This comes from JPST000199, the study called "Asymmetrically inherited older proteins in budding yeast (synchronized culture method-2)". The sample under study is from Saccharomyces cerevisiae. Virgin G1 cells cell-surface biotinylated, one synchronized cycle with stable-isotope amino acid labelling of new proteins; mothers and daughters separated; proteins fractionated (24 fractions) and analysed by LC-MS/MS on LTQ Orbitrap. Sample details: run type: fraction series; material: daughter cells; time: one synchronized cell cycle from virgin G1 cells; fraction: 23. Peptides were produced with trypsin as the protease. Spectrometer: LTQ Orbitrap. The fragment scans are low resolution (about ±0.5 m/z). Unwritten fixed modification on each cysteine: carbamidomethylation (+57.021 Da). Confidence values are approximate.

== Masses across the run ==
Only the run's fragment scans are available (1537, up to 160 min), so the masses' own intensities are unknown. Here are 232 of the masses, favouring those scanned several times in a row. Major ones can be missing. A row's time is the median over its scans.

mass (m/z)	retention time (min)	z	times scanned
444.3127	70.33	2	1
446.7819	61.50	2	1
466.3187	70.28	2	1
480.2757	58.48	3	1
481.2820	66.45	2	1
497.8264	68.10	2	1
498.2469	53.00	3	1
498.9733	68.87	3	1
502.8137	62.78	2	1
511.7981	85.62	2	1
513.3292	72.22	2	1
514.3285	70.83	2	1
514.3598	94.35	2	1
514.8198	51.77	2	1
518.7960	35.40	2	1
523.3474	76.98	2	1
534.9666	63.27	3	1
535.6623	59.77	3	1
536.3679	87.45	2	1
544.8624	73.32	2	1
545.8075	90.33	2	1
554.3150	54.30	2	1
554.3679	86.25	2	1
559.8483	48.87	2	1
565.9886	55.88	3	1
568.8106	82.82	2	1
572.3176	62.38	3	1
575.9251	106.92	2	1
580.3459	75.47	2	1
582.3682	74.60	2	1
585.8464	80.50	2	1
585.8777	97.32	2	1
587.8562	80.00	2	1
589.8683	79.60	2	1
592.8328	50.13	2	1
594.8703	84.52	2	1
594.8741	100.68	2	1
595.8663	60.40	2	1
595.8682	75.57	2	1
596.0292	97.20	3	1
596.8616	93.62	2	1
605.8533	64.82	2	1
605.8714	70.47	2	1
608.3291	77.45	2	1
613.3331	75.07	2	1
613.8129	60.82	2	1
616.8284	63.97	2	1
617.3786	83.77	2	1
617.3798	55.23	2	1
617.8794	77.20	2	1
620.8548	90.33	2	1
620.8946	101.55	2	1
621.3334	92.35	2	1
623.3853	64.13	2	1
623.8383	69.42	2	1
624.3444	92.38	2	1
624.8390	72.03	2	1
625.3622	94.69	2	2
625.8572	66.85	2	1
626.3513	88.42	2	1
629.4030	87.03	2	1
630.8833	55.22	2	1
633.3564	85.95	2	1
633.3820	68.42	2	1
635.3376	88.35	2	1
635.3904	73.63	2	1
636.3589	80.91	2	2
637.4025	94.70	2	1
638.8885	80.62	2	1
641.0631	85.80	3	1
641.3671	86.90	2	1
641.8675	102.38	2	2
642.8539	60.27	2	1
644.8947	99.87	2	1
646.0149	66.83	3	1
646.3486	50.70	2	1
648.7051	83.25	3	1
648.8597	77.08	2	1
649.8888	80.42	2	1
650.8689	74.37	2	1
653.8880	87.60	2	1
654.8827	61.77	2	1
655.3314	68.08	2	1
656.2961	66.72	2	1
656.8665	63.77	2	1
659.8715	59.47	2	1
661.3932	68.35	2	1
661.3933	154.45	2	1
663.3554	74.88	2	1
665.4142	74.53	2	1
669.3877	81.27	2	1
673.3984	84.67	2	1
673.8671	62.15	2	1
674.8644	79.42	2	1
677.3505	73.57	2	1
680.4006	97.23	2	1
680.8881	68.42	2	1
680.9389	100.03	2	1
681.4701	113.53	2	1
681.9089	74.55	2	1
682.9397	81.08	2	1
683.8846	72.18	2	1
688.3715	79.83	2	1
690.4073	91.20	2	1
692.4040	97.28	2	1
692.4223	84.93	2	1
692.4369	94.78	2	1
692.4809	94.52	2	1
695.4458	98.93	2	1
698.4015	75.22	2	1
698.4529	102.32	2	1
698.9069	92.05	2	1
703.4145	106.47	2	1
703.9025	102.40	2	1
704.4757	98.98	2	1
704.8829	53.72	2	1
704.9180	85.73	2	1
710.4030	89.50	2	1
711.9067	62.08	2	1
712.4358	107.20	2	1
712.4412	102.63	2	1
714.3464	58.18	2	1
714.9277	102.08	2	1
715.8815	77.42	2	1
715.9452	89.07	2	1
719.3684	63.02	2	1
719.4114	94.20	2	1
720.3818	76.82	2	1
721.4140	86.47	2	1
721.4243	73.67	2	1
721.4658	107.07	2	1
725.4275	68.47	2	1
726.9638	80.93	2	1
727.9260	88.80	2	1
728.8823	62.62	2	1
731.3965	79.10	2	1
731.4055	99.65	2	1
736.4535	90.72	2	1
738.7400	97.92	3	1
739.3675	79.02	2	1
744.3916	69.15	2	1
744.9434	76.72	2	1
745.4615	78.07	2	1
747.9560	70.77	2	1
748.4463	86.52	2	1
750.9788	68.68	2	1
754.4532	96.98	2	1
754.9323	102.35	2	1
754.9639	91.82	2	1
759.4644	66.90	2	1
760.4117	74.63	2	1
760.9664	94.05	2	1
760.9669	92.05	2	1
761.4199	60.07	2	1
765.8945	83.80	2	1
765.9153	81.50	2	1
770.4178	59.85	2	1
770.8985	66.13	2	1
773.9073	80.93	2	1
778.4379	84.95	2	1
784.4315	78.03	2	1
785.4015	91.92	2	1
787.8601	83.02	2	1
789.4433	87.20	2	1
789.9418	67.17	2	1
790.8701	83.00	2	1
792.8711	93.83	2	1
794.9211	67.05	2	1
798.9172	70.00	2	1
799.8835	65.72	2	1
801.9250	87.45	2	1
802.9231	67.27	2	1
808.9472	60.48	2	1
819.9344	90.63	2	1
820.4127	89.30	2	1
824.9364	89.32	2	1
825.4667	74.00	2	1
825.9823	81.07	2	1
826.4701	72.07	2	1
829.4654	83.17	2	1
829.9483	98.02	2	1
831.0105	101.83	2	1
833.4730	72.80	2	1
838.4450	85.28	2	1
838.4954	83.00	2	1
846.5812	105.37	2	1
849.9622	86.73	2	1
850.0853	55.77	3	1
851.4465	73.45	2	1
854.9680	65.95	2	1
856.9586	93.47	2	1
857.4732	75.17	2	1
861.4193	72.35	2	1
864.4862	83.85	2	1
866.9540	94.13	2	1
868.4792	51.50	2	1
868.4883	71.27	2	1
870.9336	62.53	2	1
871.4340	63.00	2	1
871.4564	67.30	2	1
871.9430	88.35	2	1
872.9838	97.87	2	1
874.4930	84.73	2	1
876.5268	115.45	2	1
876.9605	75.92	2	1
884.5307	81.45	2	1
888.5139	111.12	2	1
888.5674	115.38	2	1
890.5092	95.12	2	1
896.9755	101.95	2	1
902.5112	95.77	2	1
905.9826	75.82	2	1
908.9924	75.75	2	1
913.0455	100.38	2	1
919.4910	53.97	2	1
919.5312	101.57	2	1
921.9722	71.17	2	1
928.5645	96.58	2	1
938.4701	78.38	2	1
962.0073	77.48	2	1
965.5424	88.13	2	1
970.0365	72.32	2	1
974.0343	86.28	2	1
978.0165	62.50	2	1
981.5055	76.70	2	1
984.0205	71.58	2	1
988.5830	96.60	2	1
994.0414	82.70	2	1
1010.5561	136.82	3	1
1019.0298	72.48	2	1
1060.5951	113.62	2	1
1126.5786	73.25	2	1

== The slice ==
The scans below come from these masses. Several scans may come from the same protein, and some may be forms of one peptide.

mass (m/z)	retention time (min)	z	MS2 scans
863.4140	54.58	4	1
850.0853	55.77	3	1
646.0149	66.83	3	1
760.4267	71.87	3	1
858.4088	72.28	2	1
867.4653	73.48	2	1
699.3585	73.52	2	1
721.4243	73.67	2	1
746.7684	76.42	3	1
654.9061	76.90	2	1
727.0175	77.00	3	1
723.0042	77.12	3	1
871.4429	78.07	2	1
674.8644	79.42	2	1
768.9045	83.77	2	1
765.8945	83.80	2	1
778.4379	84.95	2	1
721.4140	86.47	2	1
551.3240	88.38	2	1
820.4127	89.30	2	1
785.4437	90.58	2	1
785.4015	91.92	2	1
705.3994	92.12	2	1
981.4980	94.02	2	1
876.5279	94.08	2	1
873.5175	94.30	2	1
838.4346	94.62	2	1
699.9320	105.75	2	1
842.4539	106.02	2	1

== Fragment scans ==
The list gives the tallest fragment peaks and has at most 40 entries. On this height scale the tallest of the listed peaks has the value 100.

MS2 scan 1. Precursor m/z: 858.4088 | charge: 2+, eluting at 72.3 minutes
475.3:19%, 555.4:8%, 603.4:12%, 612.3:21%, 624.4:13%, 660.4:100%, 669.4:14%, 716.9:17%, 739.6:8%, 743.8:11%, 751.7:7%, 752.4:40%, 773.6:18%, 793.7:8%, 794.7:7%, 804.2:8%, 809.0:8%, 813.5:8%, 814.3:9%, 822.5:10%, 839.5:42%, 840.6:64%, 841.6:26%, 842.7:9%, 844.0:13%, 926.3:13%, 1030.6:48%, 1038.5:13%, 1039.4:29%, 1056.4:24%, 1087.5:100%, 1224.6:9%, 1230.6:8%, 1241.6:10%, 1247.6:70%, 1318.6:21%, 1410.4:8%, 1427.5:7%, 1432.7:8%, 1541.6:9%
Labelled peaks:
mz,ion
475.3,y3
603.4,y4
612.3,b6-NH3
624.4,y10^2
660.4,y5
669.4,b7-NH3
716.9,y12^2
752.4,y13^2
773.6,y6
809.0,y14^2
1030.6,y8
1038.5,b10-H2O
1039.4,b10-NH3
1056.4,b10
1087.5,y9
1224.6,b12-NH3
1230.6,y10-NH3
1241.6,b12
1247.6,y10
1318.6,y11
1427.5,b13
1432.7,y12
1541.6,b14
Top candidate: VLANACGPCIGQWNR [secure, 99%]
Protein: Homocitrate dehydratase, mitochondrial (ACO2, P39533)

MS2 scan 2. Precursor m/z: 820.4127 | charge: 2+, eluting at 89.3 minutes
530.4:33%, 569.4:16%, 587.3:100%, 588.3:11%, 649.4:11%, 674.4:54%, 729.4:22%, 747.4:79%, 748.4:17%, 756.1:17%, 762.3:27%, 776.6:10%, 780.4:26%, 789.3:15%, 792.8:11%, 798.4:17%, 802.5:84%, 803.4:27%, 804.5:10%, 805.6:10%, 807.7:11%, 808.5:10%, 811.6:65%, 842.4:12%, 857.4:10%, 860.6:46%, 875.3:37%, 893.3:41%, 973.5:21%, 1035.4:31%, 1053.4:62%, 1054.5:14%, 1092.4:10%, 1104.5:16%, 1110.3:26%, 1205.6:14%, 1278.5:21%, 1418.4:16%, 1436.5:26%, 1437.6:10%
Labelled peaks:
mz,ion
530.4,y6
569.4,y7-H2O
587.3,y7
588.3,y7+i
649.4,b6-H2O
747.4,y8
748.4,y8+i
762.3,b7-H2O
780.4,b7
811.6,prec-H2O^2
842.4,y9-H2O
860.6,y9
893.3,b8
973.5,y10
1035.4,b9-H2O
1053.4,b9
1054.5,b9+i
1092.4,b10-H2O
1104.5,y11
1110.3,b10
1205.6,y12
1278.5,b12
1436.5,b14
1437.6,b14+i
Top candidate: GITYTMLLCGPAGTGK [secure, 99%]
Protein: Seventh homolog of septin 1 (SHS1, Q07657)

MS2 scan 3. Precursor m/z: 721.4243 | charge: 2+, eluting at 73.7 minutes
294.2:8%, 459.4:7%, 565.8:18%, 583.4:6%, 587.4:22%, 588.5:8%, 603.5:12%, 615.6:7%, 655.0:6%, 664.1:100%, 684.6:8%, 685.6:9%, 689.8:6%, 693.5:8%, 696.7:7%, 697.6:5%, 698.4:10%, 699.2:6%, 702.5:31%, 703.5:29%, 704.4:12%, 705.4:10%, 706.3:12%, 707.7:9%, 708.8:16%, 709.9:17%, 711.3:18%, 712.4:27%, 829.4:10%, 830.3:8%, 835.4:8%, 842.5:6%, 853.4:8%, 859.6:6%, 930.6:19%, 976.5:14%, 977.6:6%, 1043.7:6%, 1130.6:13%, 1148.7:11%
Labelled peaks:
mz,ion
294.2,y2 or b3-H2O
565.8,y10^2 or b11-H2O^2
583.4,b6
603.5,y5
615.6,y11^2
655.0,y12-H2O^2
664.1,y12^2
693.5,b7-H2O
711.3,b7
712.4,prec-H2O^2
842.5,y7-NH3
859.6,y7
930.6,y8
1043.7,y9
1130.6,y10 or b11-H2O
1148.7,b11
Top candidate: DPVSLAQKPIVFK [secure, 99%]
Protein: ATP-dependent permease MDL1, mitochondrial (MDL1, P33310)

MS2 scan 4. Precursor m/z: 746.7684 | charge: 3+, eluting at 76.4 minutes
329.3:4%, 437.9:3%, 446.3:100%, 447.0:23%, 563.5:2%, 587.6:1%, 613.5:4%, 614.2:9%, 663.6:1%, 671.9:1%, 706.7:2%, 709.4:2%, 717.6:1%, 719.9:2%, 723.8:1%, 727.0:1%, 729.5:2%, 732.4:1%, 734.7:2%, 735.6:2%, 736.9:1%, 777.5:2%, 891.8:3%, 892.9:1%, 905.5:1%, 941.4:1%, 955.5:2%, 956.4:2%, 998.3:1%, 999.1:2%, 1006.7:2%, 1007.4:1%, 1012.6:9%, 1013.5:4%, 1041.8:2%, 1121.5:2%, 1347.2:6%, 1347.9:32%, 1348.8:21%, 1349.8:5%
Labelled peaks:
mz,ion
446.3,y12^3
891.8,y8
892.9,y8+i
1347.9,b12
1348.8,b12+i
Top candidate: IIMATNR(+6)PDTLDPALLR(+6)PGR(+6) [favoured, 80%]
Protein: 26S proteasome subunit RPT4 (RPT4, P53549), if the peptide is right

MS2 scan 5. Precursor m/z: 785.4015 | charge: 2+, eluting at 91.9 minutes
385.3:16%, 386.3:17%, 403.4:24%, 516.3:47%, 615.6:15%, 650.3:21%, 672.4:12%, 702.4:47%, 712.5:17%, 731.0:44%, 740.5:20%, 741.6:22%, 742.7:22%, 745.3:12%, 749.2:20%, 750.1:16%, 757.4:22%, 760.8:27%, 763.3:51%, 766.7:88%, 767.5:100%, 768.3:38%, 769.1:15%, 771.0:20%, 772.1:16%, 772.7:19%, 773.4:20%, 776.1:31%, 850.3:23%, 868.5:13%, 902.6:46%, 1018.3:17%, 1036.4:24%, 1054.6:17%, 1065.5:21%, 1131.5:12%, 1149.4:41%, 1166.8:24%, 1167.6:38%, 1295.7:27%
Labelled peaks:
mz,ion
385.3,y3-H2O
403.4,y3
516.3,y4
615.6,y5
650.3,b6-H2O
702.4,y6
763.3,b7-H2O
776.1,prec-H2O^2
868.5,b8
902.6,y8
1054.6,b10
1065.5,y9
1166.8,y10
1167.6,b11
1295.7,b12
Top candidate: GSVCTYLSSVLQQK [secure, 99%]
Protein: Dihydrofolate synthetase (FOL3, Q12676)

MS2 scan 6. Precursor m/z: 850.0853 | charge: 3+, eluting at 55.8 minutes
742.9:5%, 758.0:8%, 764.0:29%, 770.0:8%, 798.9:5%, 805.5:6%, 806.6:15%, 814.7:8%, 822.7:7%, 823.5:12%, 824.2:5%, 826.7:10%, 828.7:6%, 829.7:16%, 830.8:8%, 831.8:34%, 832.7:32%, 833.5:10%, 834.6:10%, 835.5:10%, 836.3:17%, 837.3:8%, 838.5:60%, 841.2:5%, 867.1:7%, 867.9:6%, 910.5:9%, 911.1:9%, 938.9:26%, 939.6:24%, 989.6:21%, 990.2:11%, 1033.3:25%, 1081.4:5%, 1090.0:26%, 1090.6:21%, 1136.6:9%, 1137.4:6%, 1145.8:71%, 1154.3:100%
Labelled peaks:
mz,ion
770.0,y21^3
823.5,y14^2
867.1,y15^2
910.5,y16^2
938.9,y17^2
989.6,y18^2
1033.3,y19^2
1090.0,y20^2
1145.8,y9
1154.3,y21^2
Top candidate: IQQNSTGSSSNADIQTQTTRPWK [probable, 90%]
Protein: F-box protein MET30 (MET30, P39014)

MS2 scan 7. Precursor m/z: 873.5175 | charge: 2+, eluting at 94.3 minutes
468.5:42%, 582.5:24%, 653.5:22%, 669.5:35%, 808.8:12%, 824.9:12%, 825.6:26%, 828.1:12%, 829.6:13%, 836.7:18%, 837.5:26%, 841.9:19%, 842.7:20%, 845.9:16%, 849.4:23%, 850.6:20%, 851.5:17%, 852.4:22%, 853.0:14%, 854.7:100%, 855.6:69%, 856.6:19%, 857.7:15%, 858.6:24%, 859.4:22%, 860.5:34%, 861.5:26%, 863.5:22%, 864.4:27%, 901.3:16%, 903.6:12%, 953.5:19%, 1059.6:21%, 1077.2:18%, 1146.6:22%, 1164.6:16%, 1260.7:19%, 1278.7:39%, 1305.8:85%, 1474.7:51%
Labelled peaks:
mz,ion
468.5,y4
582.5,y5
653.5,y13^2
669.5,y6
825.6,y8
903.6,b9-H2O
953.5,y9
1164.6,b12
1260.7,b13-H2O
1278.7,b13
1305.8,y13
1474.7,b15
Top candidate: IITIPAALQGVSNPVPR [probable, 90%]
Protein: DNA polymerase epsilon catalytic subunit A (POL2, P21951)

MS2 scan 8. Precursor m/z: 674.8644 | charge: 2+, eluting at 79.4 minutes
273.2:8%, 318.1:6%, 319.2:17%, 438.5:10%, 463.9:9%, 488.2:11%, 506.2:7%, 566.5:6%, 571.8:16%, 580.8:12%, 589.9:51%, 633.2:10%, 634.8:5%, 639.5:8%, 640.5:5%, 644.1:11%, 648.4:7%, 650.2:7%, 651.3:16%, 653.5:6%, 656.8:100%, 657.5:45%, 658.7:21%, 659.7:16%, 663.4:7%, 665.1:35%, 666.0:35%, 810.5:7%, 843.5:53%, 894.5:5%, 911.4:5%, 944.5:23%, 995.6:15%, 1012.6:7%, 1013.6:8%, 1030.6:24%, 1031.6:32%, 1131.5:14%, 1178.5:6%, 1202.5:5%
Labelled peaks:
mz,ion
318.1,b3
438.5,y4
463.9,y8-H2O^2
488.2,b5-H2O
506.2,b5
566.5,y5
580.8,y10-H2O^2
589.9,y10^2
651.3,b6-H2O
663.4,y6-NH3
843.5,y7
894.5,b8-NH3
911.4,b8
944.5,y8
1013.6,y9-H2O
1031.6,y9
Top candidate: GIFSTYNQLTAK(+6) [secure, 99%]
Protein: Endoplasmic reticulum transmembrane protein 1 (YET1, P35723)

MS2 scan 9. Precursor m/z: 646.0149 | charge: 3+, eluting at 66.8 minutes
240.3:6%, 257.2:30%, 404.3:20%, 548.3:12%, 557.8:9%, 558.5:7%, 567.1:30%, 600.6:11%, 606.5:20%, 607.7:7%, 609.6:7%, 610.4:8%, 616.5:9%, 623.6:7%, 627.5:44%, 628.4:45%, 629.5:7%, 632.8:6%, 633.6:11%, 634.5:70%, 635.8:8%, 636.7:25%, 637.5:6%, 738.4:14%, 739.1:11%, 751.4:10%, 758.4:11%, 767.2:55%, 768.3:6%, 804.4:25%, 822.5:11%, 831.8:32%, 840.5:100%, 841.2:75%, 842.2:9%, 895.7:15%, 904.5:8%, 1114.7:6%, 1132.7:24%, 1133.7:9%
Labelled peaks:
mz,ion
240.3,b2-H2O
404.3,y4
567.1,y5
758.4,b13-NH3^2 or b13-H2O^2
767.2,b13^2
895.7,b16^2 or y16-H2O^2
Top candidate: KEKNVTEADIQLYSGLK [uncertain, 45%]
Protein: RNA end formation protein 2 (REF2, P42073), if the peptide is right

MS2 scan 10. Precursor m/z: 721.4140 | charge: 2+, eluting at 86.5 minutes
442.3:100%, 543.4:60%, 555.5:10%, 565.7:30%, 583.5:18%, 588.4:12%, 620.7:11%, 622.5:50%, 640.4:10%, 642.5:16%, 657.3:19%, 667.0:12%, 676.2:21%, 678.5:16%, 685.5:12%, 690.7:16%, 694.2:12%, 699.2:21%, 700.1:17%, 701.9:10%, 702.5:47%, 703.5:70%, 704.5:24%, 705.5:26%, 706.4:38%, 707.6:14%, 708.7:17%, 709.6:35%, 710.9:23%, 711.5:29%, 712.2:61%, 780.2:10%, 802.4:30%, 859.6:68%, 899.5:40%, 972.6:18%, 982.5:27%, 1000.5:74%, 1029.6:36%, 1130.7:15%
Labelled peaks:
mz,ion
442.3,y4
543.4,y5
555.5,a6
583.5,b6
622.5,y12^2 or b7-H2O
640.4,b7
642.5,y6
712.2,prec-H2O^2
802.4,y7
859.6,y8
899.5,b9
972.6,y9
982.5,b10-H2O
1000.5,b10
1029.6,y10
1130.7,y11
Top candidate: VVITGLGCVTPLGR [secure, 99%]
Protein: 3-oxoacyl-[acyl-carrier-protein] synthase homolog (CEM1, P39525)

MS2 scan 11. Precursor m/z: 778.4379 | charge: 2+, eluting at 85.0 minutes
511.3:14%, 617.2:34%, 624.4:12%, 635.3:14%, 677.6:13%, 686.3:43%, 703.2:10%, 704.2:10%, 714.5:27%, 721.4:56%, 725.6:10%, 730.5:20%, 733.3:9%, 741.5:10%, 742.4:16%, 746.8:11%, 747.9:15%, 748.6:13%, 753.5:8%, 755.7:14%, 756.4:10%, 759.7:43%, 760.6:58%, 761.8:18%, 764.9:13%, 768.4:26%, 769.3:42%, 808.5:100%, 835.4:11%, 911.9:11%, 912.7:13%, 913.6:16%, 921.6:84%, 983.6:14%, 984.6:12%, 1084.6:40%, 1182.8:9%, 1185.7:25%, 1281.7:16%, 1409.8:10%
Labelled peaks:
mz,ion
511.3,y4
617.2,b5-H2O
624.4,y5
635.3,b5
686.3,y11^2
721.4,y6
769.3,prec-H2O^2
808.5,y7
835.4,b7
921.6,y8
1084.6,y9
1182.8,b10
1185.7,y10
1281.7,b11
1409.8,b12
Top candidate: AIWTYISPIHVQK [secure, 99%]
Protein: Small ribosomal subunit protein mS27 (MRP13, P12686)

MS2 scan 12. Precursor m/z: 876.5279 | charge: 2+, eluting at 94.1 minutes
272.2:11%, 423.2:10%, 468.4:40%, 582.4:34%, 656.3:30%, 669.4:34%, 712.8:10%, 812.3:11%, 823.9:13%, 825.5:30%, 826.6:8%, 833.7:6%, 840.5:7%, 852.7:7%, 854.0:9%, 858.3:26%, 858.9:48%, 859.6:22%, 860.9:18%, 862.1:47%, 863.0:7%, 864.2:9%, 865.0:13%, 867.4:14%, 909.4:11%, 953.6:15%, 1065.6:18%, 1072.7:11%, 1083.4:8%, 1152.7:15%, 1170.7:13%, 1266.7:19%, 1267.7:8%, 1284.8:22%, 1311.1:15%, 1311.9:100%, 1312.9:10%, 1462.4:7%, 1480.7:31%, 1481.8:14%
Labelled peaks: no ion series assigned
Top candidate: no confident match

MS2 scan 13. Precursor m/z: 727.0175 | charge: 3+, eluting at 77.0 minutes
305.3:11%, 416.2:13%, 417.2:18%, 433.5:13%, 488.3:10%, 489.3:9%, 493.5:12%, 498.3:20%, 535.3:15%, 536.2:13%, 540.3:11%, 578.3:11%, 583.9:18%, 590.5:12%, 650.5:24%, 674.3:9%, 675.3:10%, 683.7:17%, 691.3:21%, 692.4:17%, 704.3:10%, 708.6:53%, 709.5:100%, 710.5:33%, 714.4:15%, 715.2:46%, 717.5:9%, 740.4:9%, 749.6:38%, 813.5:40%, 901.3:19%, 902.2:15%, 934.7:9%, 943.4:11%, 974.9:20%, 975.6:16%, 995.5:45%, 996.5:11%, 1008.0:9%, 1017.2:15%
Labelled peaks:
mz,ion
417.2,b4-H2O
498.3,y8^2
578.3,y9^2
583.9,b10-H2O^2 or b15^3
650.5,y16^3
704.3,y5
749.6,y12^2
901.3,y15^2
974.9,y16^2
995.5,y8
996.5,y8+i
Top candidate: ETFGLK(+6)PMNCPGHCLMFK(+6) [probable, 90%]
Protein: Threonine--tRNA ligase, cytoplasmic (THS1, P04801)

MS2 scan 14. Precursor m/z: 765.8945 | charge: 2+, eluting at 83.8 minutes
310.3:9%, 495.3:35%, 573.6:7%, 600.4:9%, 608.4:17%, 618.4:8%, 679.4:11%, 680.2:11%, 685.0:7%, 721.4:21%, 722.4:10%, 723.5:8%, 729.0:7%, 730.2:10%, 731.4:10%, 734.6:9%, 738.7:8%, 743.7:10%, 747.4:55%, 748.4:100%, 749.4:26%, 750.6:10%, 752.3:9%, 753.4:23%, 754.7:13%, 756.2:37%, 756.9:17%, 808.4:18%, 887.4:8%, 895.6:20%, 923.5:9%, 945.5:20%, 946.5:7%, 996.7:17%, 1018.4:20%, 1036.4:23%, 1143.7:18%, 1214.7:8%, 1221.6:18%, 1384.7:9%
Labelled peaks:
mz,ion
310.3,y2
495.3,y4
608.4,y5
618.4,b7-H2O
685.0,y13-H2O^2
721.4,y6
722.4,y6+i
756.9,prec-H2O^2
808.4,y7
895.6,y8
923.5,b10
996.7,y9
1036.4,b11
1143.7,y10
1214.7,y11
1221.6,b13
1384.7,b14
Top candidate: GSTAAFTSSILGQYK [secure, 99%]
Protein: Folylpolyglutamate synthase (MET7, Q08645)

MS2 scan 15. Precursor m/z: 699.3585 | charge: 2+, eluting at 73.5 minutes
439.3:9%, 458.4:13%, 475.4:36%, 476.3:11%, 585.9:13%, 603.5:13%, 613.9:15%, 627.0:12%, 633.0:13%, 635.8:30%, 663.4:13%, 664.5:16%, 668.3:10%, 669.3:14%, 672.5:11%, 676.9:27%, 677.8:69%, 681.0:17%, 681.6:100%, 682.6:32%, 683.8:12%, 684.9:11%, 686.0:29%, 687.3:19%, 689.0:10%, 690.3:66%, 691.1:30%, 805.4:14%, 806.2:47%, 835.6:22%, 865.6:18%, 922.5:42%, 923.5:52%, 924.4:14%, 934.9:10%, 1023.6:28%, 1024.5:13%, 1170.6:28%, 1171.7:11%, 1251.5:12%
Labelled peaks:
mz,ion
458.4,y4-NH3 or b4-H2O
475.4,y4
476.3,b4
585.9,y10^2
603.5,y5
690.3,prec-H2O^2
835.6,y7
922.5,y8
923.5,b8
924.4,b8+i
1023.6,y9
1024.5,y9+i
1170.6,y10
1171.7,y10+i
Top candidate: INFTSMTQSQIK [secure, 99%]
Protein: Postreplication repair E3 ubiquitin-protein ligase RAD18 (RAD18, P10862)

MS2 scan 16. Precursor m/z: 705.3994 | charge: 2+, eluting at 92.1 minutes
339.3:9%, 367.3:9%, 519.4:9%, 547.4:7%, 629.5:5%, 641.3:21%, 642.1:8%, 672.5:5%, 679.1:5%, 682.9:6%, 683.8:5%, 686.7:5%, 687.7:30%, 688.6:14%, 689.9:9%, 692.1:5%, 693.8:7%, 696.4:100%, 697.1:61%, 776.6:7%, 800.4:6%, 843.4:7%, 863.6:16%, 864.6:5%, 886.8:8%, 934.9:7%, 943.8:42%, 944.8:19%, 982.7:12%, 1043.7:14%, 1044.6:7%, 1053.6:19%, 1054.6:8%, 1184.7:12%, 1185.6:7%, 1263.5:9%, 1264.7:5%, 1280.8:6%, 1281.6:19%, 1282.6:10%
Labelled peaks:
mz,ion
367.3,y3
519.4,a5
547.4,b5
629.5,y5
696.4,prec-H2O^2
776.6,y6
863.6,y7
864.6,y7+i
1043.7,b9
1044.6,b9+i
Top candidate: K(+6)PMALSFFDTLK(+6) [outside chance, 25%]
Protein: Methylthioribulose-1-phosphate dehydratase (MDE1, P47095), if the peptide is right

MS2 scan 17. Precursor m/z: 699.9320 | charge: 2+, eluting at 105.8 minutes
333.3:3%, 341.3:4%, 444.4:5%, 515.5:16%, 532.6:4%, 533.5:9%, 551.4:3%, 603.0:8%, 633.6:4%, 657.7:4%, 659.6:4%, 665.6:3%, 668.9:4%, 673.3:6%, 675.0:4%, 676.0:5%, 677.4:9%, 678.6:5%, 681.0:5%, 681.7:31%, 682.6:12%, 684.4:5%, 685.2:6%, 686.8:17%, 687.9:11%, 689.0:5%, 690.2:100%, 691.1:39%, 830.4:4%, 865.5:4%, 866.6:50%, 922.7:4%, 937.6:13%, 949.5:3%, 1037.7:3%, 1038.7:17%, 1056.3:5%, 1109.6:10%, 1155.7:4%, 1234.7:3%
Labelled peaks: no ion series assigned
Top candidate: none found

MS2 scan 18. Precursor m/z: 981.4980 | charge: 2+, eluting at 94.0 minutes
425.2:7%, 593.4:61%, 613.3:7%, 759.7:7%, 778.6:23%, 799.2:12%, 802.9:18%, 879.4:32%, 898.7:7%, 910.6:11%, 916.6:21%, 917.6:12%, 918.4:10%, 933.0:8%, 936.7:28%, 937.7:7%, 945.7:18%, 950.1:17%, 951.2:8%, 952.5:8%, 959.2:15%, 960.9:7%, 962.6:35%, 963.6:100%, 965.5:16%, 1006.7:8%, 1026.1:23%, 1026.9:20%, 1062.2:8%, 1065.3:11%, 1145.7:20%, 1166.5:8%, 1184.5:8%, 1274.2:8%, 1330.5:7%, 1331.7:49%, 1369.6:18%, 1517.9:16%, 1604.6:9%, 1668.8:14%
Labelled peaks: no ion series assigned
Top candidate: none found

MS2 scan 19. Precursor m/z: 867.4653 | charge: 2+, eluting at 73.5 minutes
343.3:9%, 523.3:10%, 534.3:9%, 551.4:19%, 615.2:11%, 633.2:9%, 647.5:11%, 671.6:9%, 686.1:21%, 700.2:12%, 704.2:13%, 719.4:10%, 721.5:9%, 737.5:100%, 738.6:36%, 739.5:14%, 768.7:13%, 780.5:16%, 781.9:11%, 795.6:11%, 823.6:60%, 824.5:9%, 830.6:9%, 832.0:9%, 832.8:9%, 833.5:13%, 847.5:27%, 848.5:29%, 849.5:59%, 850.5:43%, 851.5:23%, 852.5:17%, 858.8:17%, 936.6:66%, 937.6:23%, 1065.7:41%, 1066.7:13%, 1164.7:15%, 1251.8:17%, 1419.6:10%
Labelled peaks:
mz,ion
671.6,y6
700.2,y13^2
768.7,y7
780.5,b7-H2O
832.0,y15^2
848.5,y8-NH3
858.8,prec-H2O^2
936.6,y9
937.6,y9+i
1065.7,y10
1066.7,y10+i
1164.7,y11
1251.8,y12
Top candidate: ATYFSVEAPPSIRPAK [secure, 99%]
Protein: Chromatin-remodeling complex subunit IES6 (IES6, P32617)

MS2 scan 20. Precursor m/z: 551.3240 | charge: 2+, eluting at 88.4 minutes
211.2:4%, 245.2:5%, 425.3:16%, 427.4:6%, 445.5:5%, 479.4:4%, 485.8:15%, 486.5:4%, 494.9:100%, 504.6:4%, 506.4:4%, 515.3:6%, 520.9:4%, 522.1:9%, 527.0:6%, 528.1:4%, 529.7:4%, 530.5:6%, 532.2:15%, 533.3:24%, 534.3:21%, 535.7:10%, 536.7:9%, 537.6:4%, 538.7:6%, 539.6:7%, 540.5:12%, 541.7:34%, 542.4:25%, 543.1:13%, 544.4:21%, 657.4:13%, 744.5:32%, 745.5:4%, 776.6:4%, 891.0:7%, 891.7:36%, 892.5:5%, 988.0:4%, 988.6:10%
Labelled peaks:
mz,ion
211.2,b2
427.4,b4-H2O
485.8,y8-H2O^2
494.9,y8^2
540.5,b5-H2O
542.4,prec-H2O^2
543.1,prec-NH3^2
544.4,y4
657.4,y5
744.5,y6
745.5,y6+i
891.7,y7
988.6,y8
Top candidate: IPFSILYSR(+6) [secure, 99%]
Protein: 1,3-beta-glucan synthase component FKS1 (FKS1, P38631) (or a close relative)

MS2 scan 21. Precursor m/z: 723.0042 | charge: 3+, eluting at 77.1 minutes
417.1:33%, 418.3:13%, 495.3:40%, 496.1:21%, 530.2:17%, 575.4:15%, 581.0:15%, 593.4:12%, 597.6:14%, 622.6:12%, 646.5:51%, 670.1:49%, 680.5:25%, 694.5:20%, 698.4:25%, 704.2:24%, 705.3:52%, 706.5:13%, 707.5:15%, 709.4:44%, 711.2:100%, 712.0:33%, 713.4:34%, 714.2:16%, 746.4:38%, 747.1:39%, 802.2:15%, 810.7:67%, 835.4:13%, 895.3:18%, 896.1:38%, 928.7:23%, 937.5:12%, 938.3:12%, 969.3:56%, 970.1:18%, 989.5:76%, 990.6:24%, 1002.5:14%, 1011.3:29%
Against scan 13, this peptide measures about 12.04 Da lighter. Shifted by that mass, divided by the ion's charge: scan 13's y15^2 to 895.3, y16^2 to 969.3, y16^3 to 646.5.
Labelled peaks:
mz,ion
495.3,y8^2
530.2,b5-H2O
575.4,y9^2
597.6,y15^3
646.5,y16^3
698.4,y5
746.4,y12^2
810.7,y13^2
835.4,y6
895.3,y15^2
937.5,b16^2
969.3,y16^2
989.5,y8
990.6,y8+i
1011.3,b17^2 or y17-NH3^2
Top candidate: ETFGLKPMNCPGHCLMFK [secure, 99%]
Protein: Threonine--tRNA ligase, cytoplasmic (THS1, P04801)

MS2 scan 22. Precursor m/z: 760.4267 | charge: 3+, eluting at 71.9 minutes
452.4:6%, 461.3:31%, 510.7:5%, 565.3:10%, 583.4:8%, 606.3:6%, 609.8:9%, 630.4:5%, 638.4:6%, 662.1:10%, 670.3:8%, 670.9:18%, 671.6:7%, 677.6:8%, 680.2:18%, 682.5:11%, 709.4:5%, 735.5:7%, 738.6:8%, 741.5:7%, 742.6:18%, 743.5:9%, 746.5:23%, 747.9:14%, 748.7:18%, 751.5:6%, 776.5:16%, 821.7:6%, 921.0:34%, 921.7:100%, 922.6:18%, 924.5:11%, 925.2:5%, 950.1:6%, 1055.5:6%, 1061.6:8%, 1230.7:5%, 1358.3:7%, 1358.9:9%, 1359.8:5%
Labelled peaks:
mz,ion
452.4,y4
461.3,y9^2
609.8,y12^2
630.4,b13^2
638.4,y6
670.9,b14-H2O^2
680.2,b14^2
709.4,y7
776.5,b8
821.7,b17^2
921.7,y9
922.6,y9+i
924.5,y18^2
950.1,b20^2
1055.5,y21^2
1061.6,b11
1358.9,b14
1359.8,b14+i
Top candidate: VASSSPLK(+6)PTSPTVPDASVASLR(+6) [probable, 90%]
Protein: ATP-dependent helicase FUN30 (FUN30, P31380)

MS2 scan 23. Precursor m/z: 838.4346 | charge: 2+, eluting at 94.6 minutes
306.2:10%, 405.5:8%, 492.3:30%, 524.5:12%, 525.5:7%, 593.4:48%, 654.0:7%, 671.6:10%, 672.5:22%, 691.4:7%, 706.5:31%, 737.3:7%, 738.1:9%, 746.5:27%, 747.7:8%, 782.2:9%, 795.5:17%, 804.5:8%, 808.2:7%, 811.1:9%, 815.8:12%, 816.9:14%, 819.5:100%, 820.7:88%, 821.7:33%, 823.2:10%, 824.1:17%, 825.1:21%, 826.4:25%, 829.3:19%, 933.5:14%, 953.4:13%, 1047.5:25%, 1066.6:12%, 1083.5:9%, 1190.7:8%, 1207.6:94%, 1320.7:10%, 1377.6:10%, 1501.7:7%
Labelled peaks:
mz,ion
306.2,y2
492.3,y4
524.5,y9^2
593.4,y5
706.5,y6
737.3,y13-H2O^2
746.5,y13^2
782.2,y14^2
819.5,y7
933.5,y8
953.4,b9-NH3
1047.5,y9
1066.6,b10-NH3
1083.5,b10
1190.7,y10-NH3
1207.6,y10
1320.7,y11
1377.6,y12
1501.7,b14
Top candidate: LANGICNNLLTSVMR [secure, 99%]
Protein: Coenzyme A biosynthesis protein 3 (CAB3, P36076)

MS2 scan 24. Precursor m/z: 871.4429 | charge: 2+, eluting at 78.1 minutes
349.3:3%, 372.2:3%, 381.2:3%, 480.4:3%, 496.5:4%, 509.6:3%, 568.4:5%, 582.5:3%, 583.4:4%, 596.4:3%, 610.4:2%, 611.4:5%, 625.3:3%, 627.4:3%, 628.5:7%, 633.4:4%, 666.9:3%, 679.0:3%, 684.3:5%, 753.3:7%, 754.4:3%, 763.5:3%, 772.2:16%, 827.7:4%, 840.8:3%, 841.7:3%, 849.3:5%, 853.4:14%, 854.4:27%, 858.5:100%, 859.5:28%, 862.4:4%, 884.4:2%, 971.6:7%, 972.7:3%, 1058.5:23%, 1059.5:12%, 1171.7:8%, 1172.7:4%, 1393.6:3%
Labelled peaks:
mz,ion
349.3,y3
496.5,y4
633.4,y5
679.0,y12^2
684.3,b6
753.3,b7-H2O
772.2,y13^2
858.5,y7
859.5,y7+i
884.4,b8
971.6,y8
972.7,y8+i
1058.5,y9
1059.5,y9+i
1171.7,y10
1172.7,y10+i
1393.6,b12
Top candidate: AQWGQISIPQHFSSR [secure, 99%]
Protein: Methylenetetrahydrofolate reductase 2 (MET13, P53128)

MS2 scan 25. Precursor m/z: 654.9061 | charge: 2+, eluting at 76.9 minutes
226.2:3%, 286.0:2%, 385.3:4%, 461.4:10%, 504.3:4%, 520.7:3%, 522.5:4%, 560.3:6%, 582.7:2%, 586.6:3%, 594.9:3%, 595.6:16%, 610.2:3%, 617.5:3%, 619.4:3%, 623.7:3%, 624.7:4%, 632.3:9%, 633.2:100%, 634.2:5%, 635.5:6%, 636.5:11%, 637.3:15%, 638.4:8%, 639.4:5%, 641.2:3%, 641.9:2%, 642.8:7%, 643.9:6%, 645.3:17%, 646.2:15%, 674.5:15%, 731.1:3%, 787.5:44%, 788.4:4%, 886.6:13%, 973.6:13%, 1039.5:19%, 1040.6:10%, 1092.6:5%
Labelled peaks:
mz,ion
504.3,y4-H2O
522.5,y4
617.5,y5-H2O
635.5,y5
674.5,b5
787.5,b6
788.4,b6+i
1039.5,y8
1040.6,y8+i
Top candidate: RIKYLILDFK [favoured, 80%]
Protein: Vacuolar basic amino acid transporter VSB1 (VSB1, P53273), if the peptide is right

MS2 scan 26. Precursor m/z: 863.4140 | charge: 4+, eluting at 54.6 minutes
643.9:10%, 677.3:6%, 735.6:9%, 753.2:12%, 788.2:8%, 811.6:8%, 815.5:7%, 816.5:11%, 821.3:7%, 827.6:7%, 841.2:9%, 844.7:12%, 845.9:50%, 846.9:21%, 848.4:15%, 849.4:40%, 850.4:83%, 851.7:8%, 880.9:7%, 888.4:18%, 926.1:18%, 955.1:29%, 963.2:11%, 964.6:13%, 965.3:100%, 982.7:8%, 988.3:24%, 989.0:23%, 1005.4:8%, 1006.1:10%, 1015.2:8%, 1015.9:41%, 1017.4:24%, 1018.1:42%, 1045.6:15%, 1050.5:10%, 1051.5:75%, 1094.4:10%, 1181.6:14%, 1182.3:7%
Labelled peaks:
mz,ion
643.9,y20^3
788.2,y25^3
821.3,y26^3
845.9,b18^2
850.4,y27^3
880.9,y18^2
888.4,y28^3
926.1,y29^3
955.1,y30^3
965.3,y20^2
1015.9,y21^2
1051.5,y22^2 or y33^3
1181.6,y25^2
Top candidate: GNQTSTSINSVSSSATPAPSHSSSSLSTTGPGSTHK(+6) [probable, 90%]
Protein: Phosphatidylserine decarboxylase proenzyme 2 (PSD2, P53037)

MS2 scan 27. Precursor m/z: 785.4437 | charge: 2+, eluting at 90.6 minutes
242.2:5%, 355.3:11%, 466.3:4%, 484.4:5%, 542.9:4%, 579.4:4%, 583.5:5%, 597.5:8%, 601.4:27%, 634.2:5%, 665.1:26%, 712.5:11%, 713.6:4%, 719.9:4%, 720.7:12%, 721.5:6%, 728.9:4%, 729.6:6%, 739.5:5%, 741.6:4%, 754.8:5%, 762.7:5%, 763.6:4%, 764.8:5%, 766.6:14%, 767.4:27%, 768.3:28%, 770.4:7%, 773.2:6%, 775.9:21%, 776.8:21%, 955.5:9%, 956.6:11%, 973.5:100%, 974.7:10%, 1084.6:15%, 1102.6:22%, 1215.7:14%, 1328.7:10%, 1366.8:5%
Labelled peaks:
mz,ion
242.2,b2
355.3,b3
542.9,y9-H2O^2
579.4,b5-H2O
583.5,y5-H2O
597.5,b5
601.4,y5
665.1,y11^2
712.5,y6-NH3 or b12^2
728.9,y12^2
955.5,y8-H2O
956.6,y8-NH3
973.5,y8
974.7,y8+i
1084.6,y9-H2O
1102.6,y9
1215.7,y10
1328.7,y11
1366.8,b11
Top candidate: LQLLEPFKPWNGK [secure, 99%]
Protein: Homocitrate dehydratase, mitochondrial (ACO2, P39533)

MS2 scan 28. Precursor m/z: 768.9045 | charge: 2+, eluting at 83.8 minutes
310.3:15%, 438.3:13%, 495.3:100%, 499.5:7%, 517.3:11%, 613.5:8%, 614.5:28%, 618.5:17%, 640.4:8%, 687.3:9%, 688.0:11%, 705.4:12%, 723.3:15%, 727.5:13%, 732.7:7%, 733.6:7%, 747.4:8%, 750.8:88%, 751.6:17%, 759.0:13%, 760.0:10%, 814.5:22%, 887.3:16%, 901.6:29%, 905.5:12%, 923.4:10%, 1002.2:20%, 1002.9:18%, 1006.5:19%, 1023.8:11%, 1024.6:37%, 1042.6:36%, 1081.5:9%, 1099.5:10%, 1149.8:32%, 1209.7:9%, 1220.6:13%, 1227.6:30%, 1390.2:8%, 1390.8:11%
Against scan 14, this peptide measures about 6.02 Da heavier. Recurring here: scan 14's b10. Moved by the same mass: that scan's y5 to 614.5, y6 to 727.5, y7 to 814.5, y8 to 901.6, y9 to 1002.9.
Labelled peaks:
mz,ion
517.3,b6-H2O
614.5,y5
618.5,b7-H2O
688.0,y13-H2O^2
705.4,b8-H2O
723.3,b8
727.5,y6
814.5,y7
901.6,y8
905.5,b10-H2O
923.4,b10
1002.9,y9
1149.8,y10
1220.6,y11
Top candidate: GSTAAFTSSILGQYK(+6) [secure, 99%]
Protein: Folylpolyglutamate synthase (MET7, Q08645)

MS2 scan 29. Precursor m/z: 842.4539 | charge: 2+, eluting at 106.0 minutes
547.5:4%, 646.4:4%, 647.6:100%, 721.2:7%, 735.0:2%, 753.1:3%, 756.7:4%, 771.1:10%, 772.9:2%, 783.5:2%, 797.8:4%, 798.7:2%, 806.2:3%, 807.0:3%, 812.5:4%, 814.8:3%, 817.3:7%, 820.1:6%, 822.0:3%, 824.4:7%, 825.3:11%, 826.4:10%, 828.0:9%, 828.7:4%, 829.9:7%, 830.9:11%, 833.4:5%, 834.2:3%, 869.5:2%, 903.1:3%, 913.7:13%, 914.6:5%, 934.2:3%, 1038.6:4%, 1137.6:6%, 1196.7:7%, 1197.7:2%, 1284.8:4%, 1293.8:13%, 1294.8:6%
Labelled peaks:
mz,ion
547.5,y4
646.4,y5
647.6,y11^2
721.2,y12^2
913.7,y8
914.6,y8+i
1038.6,b10
1137.6,b11
1196.7,y10
1197.7,y10+i
1284.8,b12
1293.8,y11
1294.8,y11+i
Top candidate: VGSFPPWPAVVFPQR [secure, 99%]
Protein: NuA3 HAT complex component PDP3 (PDP3, Q06188)

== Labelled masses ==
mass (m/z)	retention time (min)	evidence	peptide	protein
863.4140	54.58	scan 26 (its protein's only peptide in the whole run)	GNQTSTSINSVSSSATPAPSHSSSSLSTTGPGSTHK(+6)	PSD2 (rests on one peptide)
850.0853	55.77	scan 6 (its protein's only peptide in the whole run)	IQQNSTGSSSNADIQTQTTRPWK	MET30 (rests on one peptide)
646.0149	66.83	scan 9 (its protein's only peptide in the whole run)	KEKNVTEADIQLYSGLK (only a guess)	REF2, if the peptide is right (rests on one peptide)
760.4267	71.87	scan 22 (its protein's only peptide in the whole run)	VASSSPLK(+6)PTSPTVPDASVASLR(+6)	FUN30 (rests on one peptide)
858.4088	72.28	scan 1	VLANACGPCIGQWNR	ACO2
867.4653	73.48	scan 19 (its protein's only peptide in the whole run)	ATYFSVEAPPSIRPAK	IES6 (rests on one peptide)
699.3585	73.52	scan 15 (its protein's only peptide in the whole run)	INFTSMTQSQIK	RAD18 (rests on one peptide)
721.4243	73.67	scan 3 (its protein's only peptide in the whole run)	DPVSLAQKPIVFK	MDL1 (rests on one peptide)
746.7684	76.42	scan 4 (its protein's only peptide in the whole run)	IIMATNR(+6)PDTLDPALLR(+6)PGR(+6) (uncertain)	RPT4, if the peptide is right (rests on one peptide)
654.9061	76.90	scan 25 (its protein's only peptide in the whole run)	RIKYLILDFK (uncertain)	VSB1, if the peptide is right (rests on one peptide)
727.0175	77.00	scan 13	ETFGLK(+6)PMNCPGHCLMFK(+6)	THS1
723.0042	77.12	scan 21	ETFGLKPMNCPGHCLMFK	THS1
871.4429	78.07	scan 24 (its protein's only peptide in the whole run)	AQWGQISIPQHFSSR	MET13 (rests on one peptide)
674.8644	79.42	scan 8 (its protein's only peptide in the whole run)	GIFSTYNQLTAK(+6)	YET1 (rests on one peptide)
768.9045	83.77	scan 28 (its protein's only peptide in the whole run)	GSTAAFTSSILGQYK(+6)	MET7 (rests on one peptide)
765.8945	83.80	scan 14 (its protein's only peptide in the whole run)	GSTAAFTSSILGQYK	MET7 (rests on one peptide)
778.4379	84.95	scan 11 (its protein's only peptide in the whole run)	AIWTYISPIHVQK	MRP13 (rests on one peptide)
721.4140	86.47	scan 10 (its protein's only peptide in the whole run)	VVITGLGCVTPLGR	CEM1 (rests on one peptide)
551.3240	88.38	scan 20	IPFSILYSR(+6)	FKS1 (or a close relative)
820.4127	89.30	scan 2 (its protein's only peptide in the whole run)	GITYTMLLCGPAGTGK	SHS1 (rests on one peptide)
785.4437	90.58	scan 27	LQLLEPFKPWNGK	ACO2
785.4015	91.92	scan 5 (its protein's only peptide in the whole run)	GSVCTYLSSVLQQK	FOL3 (rests on one peptide)
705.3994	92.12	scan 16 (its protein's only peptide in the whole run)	K(+6)PMALSFFDTLK(+6) (only a guess)	MDE1, if the peptide is right (rests on one peptide)
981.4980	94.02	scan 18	unlabelled	-
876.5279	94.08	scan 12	unlabelled	-
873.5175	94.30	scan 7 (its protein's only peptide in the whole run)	IITIPAALQGVSNPVPR	POL2 (rests on one peptide)
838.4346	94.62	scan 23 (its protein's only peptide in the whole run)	LANGICNNLLTSVMR	CAB3 (rests on one peptide)
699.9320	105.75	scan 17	unlabelled	-
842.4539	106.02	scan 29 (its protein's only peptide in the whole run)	VGSFPPWPAVVFPQR	PDP3 (rests on one peptide)

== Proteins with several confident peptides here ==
- Scans 1 and 27: 2 peptides of Homocitrate dehydratase, mitochondrial (ACO2, P39533). These scans cover residues 443-457 and 569-581 of its 789 residues.